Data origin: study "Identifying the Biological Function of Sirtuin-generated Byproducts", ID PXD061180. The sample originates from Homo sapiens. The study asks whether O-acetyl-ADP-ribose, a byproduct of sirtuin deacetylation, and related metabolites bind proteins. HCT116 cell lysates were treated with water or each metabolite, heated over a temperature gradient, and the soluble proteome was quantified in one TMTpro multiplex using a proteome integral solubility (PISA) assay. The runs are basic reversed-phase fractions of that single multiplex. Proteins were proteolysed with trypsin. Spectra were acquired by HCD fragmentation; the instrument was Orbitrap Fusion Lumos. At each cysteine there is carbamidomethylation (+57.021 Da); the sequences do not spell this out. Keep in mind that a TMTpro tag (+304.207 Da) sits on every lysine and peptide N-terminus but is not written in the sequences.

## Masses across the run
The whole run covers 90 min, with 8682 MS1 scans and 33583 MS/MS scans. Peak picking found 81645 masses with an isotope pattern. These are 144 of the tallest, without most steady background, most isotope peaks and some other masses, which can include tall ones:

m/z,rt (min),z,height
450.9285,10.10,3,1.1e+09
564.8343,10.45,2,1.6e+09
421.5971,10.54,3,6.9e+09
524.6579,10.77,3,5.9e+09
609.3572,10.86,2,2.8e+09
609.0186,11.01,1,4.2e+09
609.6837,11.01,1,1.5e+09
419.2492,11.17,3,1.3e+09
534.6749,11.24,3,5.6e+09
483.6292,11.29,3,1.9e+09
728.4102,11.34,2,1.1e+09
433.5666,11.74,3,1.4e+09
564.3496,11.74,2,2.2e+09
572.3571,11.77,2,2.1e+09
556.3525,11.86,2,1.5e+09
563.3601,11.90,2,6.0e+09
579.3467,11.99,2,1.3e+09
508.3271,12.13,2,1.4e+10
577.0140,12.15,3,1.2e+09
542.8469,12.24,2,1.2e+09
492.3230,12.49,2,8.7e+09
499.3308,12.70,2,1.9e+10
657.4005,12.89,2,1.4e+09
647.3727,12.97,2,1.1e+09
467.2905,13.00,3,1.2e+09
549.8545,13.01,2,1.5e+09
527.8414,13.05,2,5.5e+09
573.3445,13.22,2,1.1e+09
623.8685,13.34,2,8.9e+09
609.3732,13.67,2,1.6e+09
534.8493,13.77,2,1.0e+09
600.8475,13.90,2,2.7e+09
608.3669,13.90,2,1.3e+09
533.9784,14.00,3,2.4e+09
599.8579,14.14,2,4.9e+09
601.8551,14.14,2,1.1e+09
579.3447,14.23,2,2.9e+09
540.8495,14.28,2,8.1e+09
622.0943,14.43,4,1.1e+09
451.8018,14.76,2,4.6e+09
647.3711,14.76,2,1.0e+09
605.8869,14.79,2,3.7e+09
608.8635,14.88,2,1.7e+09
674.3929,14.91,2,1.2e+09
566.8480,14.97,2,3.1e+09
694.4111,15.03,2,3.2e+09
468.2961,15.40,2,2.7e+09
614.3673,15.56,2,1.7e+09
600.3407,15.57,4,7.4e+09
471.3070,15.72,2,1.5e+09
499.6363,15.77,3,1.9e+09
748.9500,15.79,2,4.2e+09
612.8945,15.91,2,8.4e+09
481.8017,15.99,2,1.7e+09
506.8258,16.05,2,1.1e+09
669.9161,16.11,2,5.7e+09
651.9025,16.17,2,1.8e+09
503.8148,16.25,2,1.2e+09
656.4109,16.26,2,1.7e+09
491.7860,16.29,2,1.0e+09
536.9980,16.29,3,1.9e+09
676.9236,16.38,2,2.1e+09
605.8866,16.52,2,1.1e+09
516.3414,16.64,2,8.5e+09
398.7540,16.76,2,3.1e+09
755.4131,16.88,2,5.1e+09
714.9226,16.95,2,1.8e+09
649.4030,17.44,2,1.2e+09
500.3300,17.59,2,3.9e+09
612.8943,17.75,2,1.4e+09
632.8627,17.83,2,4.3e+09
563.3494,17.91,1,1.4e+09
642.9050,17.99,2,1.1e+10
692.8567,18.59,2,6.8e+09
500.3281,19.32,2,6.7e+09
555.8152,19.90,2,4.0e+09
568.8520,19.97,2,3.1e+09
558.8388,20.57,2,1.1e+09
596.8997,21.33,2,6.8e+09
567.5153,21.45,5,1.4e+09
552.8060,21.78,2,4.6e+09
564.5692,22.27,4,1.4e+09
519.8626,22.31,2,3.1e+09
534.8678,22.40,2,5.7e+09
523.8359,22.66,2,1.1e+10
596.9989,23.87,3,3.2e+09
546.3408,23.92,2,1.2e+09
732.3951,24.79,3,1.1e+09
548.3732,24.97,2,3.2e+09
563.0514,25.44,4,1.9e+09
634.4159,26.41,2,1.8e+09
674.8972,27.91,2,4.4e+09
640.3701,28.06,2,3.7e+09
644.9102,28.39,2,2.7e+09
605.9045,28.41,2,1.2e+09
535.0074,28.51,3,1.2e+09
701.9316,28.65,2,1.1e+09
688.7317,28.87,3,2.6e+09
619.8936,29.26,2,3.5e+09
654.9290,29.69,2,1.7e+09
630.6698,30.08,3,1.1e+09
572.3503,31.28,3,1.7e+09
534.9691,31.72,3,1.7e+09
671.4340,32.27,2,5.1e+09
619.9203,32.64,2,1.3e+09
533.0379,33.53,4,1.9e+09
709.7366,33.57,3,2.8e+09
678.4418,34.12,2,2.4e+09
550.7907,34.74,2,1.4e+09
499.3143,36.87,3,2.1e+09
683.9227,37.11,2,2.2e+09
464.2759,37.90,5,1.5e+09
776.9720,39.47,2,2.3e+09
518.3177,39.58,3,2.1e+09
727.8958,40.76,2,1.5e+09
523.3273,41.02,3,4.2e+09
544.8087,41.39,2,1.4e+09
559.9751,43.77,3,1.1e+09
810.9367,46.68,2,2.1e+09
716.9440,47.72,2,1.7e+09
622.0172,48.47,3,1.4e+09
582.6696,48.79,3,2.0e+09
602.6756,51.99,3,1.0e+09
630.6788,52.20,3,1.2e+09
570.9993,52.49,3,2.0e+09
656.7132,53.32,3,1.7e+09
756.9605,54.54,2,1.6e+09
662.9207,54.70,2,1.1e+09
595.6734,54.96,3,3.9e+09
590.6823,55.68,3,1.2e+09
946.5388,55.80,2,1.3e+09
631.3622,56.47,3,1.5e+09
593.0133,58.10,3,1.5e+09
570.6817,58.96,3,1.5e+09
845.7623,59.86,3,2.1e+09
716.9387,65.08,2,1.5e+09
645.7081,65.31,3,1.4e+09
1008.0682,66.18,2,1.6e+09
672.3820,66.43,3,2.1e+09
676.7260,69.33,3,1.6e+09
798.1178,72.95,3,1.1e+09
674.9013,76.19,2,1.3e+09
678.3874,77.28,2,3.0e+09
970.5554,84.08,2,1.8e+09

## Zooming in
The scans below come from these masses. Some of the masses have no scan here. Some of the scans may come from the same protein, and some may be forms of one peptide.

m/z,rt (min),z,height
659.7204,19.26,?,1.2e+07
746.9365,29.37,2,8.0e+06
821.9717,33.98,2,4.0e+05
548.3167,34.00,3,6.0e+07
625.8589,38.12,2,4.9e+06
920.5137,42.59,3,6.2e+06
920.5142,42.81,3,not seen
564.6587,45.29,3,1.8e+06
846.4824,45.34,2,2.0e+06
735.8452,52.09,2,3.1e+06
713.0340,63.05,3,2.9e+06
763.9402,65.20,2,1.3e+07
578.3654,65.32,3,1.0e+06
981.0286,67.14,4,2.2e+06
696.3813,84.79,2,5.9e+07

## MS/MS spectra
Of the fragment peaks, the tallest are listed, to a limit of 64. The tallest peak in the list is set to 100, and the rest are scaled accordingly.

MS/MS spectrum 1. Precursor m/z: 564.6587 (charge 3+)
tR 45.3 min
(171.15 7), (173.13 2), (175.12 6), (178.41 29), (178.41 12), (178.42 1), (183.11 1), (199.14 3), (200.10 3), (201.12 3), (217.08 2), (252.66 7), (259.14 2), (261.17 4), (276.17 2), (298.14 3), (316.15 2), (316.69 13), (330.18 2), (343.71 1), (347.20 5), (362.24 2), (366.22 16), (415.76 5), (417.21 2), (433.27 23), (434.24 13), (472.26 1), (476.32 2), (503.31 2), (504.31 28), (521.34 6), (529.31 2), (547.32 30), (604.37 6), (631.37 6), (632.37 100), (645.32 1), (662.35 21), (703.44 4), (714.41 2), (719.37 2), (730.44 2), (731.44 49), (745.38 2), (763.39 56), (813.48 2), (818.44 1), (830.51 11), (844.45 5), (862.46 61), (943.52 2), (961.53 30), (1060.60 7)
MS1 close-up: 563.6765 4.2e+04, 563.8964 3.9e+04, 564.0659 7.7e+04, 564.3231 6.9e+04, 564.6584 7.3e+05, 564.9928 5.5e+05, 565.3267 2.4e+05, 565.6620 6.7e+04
Assignments:
175.12: y1
276.17: y2
347.20: y3
434.24: y4
547.32: y5
662.35: y6
763.39: y7
862.46: y8
961.53: y9
1060.60: y10
362.24: b1
433.27: b2
504.31: b3
632.37: b4
731.44: b5
830.51: b6
259.14: y2-NH3
330.18: y3-NH3
417.21: y4-NH3
529.31: y5-H2O
645.32: y6-NH3
745.38: y7-H2O
844.45: y8-H2O
943.52: y9-H2O
472.26: y9-H2O++
714.41: b5-NH3
813.48: b6-NH3
476.32: a3
604.37: a4
703.44: a5
171.15: VV-CO internal
173.13: VT-CO internal
183.11: VT-H2O internal
199.14: VV internal
200.10: AQ internal
201.12: VT internal
217.08: TD internal
298.14: VTD-H2O internal
316.15: VTD internal
Proposed peptide: GAAQVVVTDLSATR 0.99

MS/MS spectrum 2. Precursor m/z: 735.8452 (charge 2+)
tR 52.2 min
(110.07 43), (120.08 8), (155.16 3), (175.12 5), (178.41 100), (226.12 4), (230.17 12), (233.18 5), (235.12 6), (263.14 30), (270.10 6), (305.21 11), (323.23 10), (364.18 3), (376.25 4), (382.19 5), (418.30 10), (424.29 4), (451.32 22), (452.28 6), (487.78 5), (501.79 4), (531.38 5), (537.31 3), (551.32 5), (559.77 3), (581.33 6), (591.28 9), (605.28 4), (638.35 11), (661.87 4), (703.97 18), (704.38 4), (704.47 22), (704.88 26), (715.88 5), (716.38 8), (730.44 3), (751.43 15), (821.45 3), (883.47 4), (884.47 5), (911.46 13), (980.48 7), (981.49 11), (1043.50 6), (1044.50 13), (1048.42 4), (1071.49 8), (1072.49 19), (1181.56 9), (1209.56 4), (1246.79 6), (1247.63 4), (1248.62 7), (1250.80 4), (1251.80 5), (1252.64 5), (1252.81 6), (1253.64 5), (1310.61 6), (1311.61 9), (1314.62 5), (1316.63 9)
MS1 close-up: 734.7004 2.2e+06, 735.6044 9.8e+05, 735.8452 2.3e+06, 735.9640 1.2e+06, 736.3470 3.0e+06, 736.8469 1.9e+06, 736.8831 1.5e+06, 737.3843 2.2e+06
Assignments:
263.14: y2
452.28: b1
581.33: b2
638.35: b3
751.43: b4
911.46: b5
1071.49: b6
382.19: y3-H2O
424.29: a1
883.47: a5
1043.50: a6
110.07: immonium H
120.08: immonium F
305.21: cleaved tag
Proposed peptide: FEGLCCHPF 0.99

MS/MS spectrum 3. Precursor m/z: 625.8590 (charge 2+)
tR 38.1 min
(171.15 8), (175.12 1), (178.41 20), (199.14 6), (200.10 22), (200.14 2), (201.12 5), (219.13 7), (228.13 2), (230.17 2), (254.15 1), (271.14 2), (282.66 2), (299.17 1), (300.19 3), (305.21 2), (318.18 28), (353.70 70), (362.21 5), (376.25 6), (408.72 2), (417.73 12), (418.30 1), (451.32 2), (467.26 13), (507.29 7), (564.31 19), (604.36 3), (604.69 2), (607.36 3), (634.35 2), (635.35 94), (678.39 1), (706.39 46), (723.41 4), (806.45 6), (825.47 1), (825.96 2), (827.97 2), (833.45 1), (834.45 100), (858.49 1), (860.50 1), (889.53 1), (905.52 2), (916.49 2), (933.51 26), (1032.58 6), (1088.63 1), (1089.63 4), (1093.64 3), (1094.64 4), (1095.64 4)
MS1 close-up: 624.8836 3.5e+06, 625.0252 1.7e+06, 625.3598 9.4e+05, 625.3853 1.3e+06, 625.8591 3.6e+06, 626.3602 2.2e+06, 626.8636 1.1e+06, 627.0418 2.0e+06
Assignments:
219.13: y2
376.25: b1
507.29: b2
564.31: b3
635.35: b4
706.39: b5
834.45: b6
933.51: b7
1032.58: b8
201.12: y2-H2O
300.19: y3-H2O
916.49: b7-NH3
607.36: a4
678.39: a5
806.45: a6
905.52: a7
171.15: VV-CO internal
199.14: VV internal
200.10: AQ internal
200.14: QV-CO internal
228.13: QV internal
271.14: AAQ internal
299.17: AQV internal
305.21: cleaved tag
Proposed peptide: AMGAAQVVVT 0.99

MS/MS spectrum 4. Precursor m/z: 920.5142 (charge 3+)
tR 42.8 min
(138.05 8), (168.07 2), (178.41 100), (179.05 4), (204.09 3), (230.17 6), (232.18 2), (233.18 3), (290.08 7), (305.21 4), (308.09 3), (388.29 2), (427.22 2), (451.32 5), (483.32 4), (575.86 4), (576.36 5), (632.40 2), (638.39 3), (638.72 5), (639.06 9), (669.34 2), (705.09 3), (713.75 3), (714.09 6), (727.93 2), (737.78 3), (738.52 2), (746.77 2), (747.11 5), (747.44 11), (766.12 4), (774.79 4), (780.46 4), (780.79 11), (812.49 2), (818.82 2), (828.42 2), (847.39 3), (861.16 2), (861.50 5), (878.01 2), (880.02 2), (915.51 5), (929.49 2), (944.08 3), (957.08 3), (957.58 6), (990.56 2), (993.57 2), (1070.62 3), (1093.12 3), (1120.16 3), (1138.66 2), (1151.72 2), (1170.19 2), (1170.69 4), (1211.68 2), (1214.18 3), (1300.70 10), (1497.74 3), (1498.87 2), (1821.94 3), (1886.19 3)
Assignments:
179.05: y1
308.09: y2
847.39: y7
483.32: b3++
575.86: b5++
632.40: b6++
957.08: b9++
1170.19: b13++
290.08: y2-H2O
305.21: cleaved tag
576.36: b5++ isotope
1170.69: b13++ isotope
Proposed peptide: KVEGQLGCKPEVTIEC 0.90

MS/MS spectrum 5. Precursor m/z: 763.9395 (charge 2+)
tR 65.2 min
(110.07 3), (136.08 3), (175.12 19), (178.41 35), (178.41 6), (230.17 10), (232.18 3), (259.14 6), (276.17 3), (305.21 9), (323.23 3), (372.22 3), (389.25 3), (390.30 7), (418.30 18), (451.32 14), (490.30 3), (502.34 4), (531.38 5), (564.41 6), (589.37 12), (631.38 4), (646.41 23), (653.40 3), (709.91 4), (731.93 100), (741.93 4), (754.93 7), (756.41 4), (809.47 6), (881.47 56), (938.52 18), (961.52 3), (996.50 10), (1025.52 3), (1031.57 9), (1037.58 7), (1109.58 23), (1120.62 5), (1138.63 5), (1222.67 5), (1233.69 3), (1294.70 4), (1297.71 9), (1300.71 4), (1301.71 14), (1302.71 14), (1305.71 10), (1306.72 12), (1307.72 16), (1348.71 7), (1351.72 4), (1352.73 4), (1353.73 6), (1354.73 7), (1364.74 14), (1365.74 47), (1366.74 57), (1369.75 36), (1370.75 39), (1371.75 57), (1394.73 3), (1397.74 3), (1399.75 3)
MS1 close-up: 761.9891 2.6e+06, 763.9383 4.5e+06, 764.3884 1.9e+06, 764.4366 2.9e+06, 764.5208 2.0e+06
Assignments:
175.12: y1
276.17: y2
389.25: y3
490.30: y4
589.37: y5
881.47: y7
996.50: y8
1109.58: y9
418.30: b1
531.38: b2
646.41: b3
809.47: b4
938.52: b5
1037.58: b6
1138.63: b7
259.14: y2-NH3
372.22: y3-NH3
1120.62: b7-H2O
390.30: a1
754.93: p-H2O++
136.08: immonium Y
305.21: cleaved tag
Proposed peptide: ILDYEVTLTR 0.99

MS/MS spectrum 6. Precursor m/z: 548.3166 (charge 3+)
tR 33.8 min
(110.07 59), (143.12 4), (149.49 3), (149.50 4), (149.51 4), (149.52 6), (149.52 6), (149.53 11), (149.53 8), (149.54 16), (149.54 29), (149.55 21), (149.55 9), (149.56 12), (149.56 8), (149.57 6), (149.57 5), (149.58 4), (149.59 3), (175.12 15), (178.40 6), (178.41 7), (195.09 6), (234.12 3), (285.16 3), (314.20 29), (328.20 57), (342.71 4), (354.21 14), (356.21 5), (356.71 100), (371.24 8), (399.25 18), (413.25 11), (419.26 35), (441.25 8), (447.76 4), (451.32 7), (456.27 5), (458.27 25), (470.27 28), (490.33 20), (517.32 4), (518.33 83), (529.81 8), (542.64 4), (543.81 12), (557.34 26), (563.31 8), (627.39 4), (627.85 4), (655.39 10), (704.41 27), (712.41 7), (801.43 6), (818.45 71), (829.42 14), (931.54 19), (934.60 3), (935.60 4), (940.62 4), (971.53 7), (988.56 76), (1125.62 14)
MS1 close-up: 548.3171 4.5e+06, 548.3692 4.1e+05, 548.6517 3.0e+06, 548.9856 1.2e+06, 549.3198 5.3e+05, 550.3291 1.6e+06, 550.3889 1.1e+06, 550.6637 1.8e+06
Assignments:
175.12: y1
371.24: y3
458.27: y4
557.34: y5
704.41: y6
818.45: y7
931.54: y8
988.56: y9
1125.62: y10
563.31: y10++
419.26: b1
518.33: b2
655.39: b3
328.20: b3++
712.41: b4
356.71: b4++
413.25: b5++
470.27: b6++
543.81: b7++
354.21: y3-NH3
441.25: y4-NH3
801.43: y7-NH3
971.53: y9-NH3
627.85: b9-H2O++
490.33: a2
627.39: a3
542.64: p-NH3+++
195.09: HG internal
285.16: GIN internal
110.07: immonium H
Proposed peptide: NVHGINFVSPVR 0.99

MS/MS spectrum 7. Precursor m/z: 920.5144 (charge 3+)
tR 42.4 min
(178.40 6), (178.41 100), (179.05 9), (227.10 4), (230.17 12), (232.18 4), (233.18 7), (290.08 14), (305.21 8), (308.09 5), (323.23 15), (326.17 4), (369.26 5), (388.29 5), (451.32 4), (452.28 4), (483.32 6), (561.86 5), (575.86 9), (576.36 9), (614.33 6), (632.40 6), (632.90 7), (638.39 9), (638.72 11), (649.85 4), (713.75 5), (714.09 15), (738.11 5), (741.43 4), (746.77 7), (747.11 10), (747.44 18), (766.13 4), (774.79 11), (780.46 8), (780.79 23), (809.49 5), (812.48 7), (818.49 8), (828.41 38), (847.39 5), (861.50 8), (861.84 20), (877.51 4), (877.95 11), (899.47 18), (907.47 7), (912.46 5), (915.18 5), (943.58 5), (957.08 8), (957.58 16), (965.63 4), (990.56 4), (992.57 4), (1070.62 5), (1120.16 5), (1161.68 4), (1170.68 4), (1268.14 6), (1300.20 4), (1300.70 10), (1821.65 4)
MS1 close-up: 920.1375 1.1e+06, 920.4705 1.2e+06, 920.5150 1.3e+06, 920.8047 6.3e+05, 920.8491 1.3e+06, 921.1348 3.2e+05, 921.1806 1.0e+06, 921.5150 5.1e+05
The same precursor as scan 4 and at about the same time. Shared peaks include that scan's b3++, b5++, b6++, b9++, y1, y2 and y7.
Assignments:
179.05: y1
308.09: y2
847.39: y7
369.26: b1++
965.63: b3
483.32: b3++
575.86: b5++
632.40: b6++
957.08: b9++
290.08: y2-H2O
1161.68: b13-NH3++
305.21: cleaved tag
576.36: b5++ isotope
632.90: b6++ isotope
957.58: b9++ isotope
Proposed peptide: KVEGQLGCKPEVTIEC 0.85

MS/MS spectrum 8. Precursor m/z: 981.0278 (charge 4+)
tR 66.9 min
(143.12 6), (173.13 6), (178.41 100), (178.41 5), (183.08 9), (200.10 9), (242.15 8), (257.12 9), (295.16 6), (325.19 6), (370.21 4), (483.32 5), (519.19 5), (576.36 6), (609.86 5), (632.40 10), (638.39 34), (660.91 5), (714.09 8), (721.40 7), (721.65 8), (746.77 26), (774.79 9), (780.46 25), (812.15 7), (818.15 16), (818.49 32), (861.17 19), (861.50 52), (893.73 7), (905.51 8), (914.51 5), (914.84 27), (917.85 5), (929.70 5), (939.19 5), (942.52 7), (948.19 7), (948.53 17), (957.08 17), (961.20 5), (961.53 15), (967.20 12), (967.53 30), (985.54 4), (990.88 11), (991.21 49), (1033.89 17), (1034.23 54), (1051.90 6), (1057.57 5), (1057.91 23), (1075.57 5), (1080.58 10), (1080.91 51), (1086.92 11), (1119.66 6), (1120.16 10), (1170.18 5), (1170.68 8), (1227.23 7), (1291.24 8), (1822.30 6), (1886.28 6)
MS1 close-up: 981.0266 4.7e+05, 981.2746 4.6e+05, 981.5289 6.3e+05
Against scan 7, the neutral mass is about 1161.56 Da heavier. Shared peaks include scan 7's b3++, b6++ and b9++.
Assignments:
295.16: y2
483.32: b3++
632.40: b6++
660.91: b7++
957.08: b9++
638.39: b9+++
1119.66: b12++
746.77: b12+++
1170.18: b13++
780.46: b13+++
818.15: b14+++
1291.24: b15++
861.17: b15+++
914.51: b16+++
948.19: b17+++
967.20: b18+++
990.88: b19+++
1033.89: b20+++
1057.57: b21+++
242.15: AGI internal
257.12: QAG internal
370.21: IQAG internal
818.49: b14+++ isotope
861.50: b15+++ isotope
948.53: b17+++ isotope
967.53: b18+++ isotope
1034.23: b20+++ isotope
1120.16: b12++ isotope
1170.68: b13++ isotope
Proposed peptide: KVEGQLGCKPEVTIECTGAEASIQAGIY 0.99

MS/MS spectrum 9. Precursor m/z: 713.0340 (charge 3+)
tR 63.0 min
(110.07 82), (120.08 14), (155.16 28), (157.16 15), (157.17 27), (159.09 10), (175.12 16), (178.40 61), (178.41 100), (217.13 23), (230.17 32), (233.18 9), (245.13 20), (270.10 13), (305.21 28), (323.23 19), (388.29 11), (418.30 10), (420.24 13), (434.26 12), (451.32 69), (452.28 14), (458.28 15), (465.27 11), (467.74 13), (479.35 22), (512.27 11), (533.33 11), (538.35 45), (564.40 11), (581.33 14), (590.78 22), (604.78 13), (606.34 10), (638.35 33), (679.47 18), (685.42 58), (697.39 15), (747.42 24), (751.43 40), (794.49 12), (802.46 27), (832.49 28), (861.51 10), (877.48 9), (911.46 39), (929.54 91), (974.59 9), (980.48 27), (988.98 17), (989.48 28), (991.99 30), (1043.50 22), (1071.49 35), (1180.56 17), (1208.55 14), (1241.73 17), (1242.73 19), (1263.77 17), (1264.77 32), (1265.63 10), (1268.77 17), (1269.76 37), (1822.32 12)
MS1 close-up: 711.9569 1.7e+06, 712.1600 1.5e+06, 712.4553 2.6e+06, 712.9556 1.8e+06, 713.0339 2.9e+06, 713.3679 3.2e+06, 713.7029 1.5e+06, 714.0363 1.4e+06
Against scan 2, the neutral mass is about 666.40 Da heavier. The peaks in common include that scan's b1, b2, b3, b4, b5 and b6. Moved by the same mass: scan 2's y2 to 929.54 (y5 here).
Assignments:
451.32: y1
538.35: y2
685.42: y3
832.49: y4
929.54: y5
465.27: y5++
452.28: b1
581.33: b2
638.35: b3
751.43: b4
911.46: b5
1071.49: b6
1208.55: b7
604.78: b7++
1043.50: a6
1180.56: a7
110.07: immonium H
120.08: immonium F
305.21: cleaved tag
Proposed peptide: FEGLCCHPFFSK 0.99

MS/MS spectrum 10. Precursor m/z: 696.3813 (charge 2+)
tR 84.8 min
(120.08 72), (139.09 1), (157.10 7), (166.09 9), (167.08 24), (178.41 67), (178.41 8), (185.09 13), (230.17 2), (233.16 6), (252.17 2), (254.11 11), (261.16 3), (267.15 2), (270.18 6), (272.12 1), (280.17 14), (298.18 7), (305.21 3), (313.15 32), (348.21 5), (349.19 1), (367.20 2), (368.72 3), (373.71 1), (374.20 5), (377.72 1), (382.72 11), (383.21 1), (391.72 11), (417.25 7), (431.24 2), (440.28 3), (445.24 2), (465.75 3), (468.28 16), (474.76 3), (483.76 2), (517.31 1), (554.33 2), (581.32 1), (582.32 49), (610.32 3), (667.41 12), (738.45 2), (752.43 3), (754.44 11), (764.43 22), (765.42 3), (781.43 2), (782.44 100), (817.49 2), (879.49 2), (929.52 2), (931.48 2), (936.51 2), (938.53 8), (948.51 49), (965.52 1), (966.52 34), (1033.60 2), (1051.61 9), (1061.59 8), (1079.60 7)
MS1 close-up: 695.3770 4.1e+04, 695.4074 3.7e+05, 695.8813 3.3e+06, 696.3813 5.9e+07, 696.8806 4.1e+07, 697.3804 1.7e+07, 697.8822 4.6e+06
Assignments:
166.09: y1
313.15: y2
610.32: y5
468.28: b1
582.32: b2
782.44: b4
879.49: b5
966.52: b6
1079.60: b7
764.43: b4-H2O
948.51: b6-H2O
1061.59: b7-H2O
440.28: a1
554.33: a2
667.41: a3
754.44: a4
938.53: a6
1051.61: a7
157.10: SP-CO internal
167.08: SP-H2O internal
185.09: SP internal
233.16: IF-CO internal
254.11: SPS-H2O internal
261.16: IF internal
272.12: SPS internal
280.17: LSP-H2O internal
298.18: LSP internal
445.24: PSIF internal
120.08: immonium F
305.21: cleaved tag
Proposed peptide: YNLSPSIFF 0.99

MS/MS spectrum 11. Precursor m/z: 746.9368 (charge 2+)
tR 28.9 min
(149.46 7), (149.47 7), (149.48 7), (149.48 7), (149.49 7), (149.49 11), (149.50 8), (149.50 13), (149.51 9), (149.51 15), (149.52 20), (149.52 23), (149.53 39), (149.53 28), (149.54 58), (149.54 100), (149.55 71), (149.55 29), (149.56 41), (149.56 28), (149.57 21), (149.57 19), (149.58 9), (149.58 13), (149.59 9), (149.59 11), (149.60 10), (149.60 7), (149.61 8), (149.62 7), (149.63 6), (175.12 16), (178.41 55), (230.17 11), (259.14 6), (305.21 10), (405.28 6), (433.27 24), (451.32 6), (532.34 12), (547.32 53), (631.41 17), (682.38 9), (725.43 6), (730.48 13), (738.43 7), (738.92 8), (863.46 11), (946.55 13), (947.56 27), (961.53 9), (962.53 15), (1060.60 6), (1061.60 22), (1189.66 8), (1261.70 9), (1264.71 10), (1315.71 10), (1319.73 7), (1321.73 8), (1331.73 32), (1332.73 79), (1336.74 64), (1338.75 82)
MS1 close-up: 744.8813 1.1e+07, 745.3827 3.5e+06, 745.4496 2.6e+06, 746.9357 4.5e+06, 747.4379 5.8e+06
Compared with scan 1, this peptide measures about 199.10 Da lighter. Shared peaks include that scan's y1, y5, y9 and y10. Moved by the same mass: scan 1's b4 to 433.27 (b1 here), b5 to 532.34 (b2 here), b6 to 631.41 (b3 here).
Assignments:
175.12: y1
547.32: y5
961.53: y9
1060.60: y10
433.27: b1
532.34: b2
631.41: b3
730.48: b4
946.55: b6
259.14: y2-NH3
405.28: a1
305.21: cleaved tag
Proposed peptide: QVVVTDLSATR 0.85

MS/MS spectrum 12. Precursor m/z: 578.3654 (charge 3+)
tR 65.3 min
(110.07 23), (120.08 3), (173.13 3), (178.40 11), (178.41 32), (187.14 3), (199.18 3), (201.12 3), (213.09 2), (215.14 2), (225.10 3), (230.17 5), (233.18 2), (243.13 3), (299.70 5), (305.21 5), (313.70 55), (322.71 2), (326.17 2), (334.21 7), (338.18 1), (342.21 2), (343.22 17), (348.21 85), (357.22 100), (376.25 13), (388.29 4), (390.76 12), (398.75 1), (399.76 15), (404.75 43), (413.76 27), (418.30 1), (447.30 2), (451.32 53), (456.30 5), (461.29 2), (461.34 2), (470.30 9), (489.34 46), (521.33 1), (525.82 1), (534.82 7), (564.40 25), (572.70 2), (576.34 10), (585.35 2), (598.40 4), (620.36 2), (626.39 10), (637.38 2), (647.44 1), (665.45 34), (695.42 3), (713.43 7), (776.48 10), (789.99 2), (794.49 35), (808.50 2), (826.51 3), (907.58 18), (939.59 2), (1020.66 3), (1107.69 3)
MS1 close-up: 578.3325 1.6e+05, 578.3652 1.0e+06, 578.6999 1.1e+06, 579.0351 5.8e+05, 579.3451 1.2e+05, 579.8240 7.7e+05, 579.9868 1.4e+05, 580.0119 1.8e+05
Assignments:
451.32: y1
564.40: y2
665.45: y3
794.49: y4
907.58: y5
1020.66: y6
1107.69: y7
376.25: b1
489.34: b2
626.39: b3
313.70: b3++
713.43: b4
357.22: b4++
826.51: b5
413.76: b5++
939.59: b6
470.30: b6++
534.82: b7++
585.35: b8++
647.44: y3-H2O
776.48: y4-H2O
695.42: b4-H2O
348.21: b4-H2O++
808.50: b5-H2O
404.75: b5-H2O++
461.29: b6-H2O++
525.82: b7-H2O++
576.34: b8-H2O++
461.34: a2
598.40: a3
572.70: p-NH3+++
173.13: SL-CO internal
187.14: TL-CO internal
201.12: SL internal
215.14: TL internal
225.10: HS internal
243.13: IE internal
338.18: IHS internal
110.07: immonium H
305.21: cleaved tag
Proposed peptide: AIHSLIETLK 0.99

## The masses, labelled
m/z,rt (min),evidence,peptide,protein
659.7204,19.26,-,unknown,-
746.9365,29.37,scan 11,QVVVTDLSATR,SORD
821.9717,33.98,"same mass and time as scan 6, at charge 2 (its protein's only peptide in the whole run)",NVHGINFVSPVR,CTSC (rests on one peptide)
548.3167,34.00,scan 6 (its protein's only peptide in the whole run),NVHGINFVSPVR,CTSC (rests on one peptide)
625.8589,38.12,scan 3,AMGAAQVVVT,SORD
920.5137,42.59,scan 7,KVEGQLGCKPEVTIEC,SORD
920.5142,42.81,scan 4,KVEGQLGCKPEVTIEC,SORD
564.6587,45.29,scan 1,GAAQVVVTDLSATR,SORD
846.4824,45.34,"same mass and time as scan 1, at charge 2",GAAQVVVTDLSATR,SORD
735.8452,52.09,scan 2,FEGLCCHPF,CIT
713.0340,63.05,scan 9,FEGLCCHPFFSK,CIT
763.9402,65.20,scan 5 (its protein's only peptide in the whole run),ILDYEVTLTR,IL6ST (rests on one peptide)
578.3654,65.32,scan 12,AIHSLIETLK,FRYL
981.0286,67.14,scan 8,KVEGQLGCKPEVTIECTGAEASIQAGIY,SORD
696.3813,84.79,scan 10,YNLSPSIFF,SORD

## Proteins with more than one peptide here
- Scans 1, 3, 4, 7, 8, 10 and 11: 6 peptides of Sorbitol dehydrogenase (SORD, Q00796). These scans cover residues 111-119, 194-209 and 235-262 of its 357 residues.
- Scans 2 and 9: 2 peptides of Citron Rho-interacting kinase (CIT, O14578). These scans cover residues 351-362 of its 2027 residues.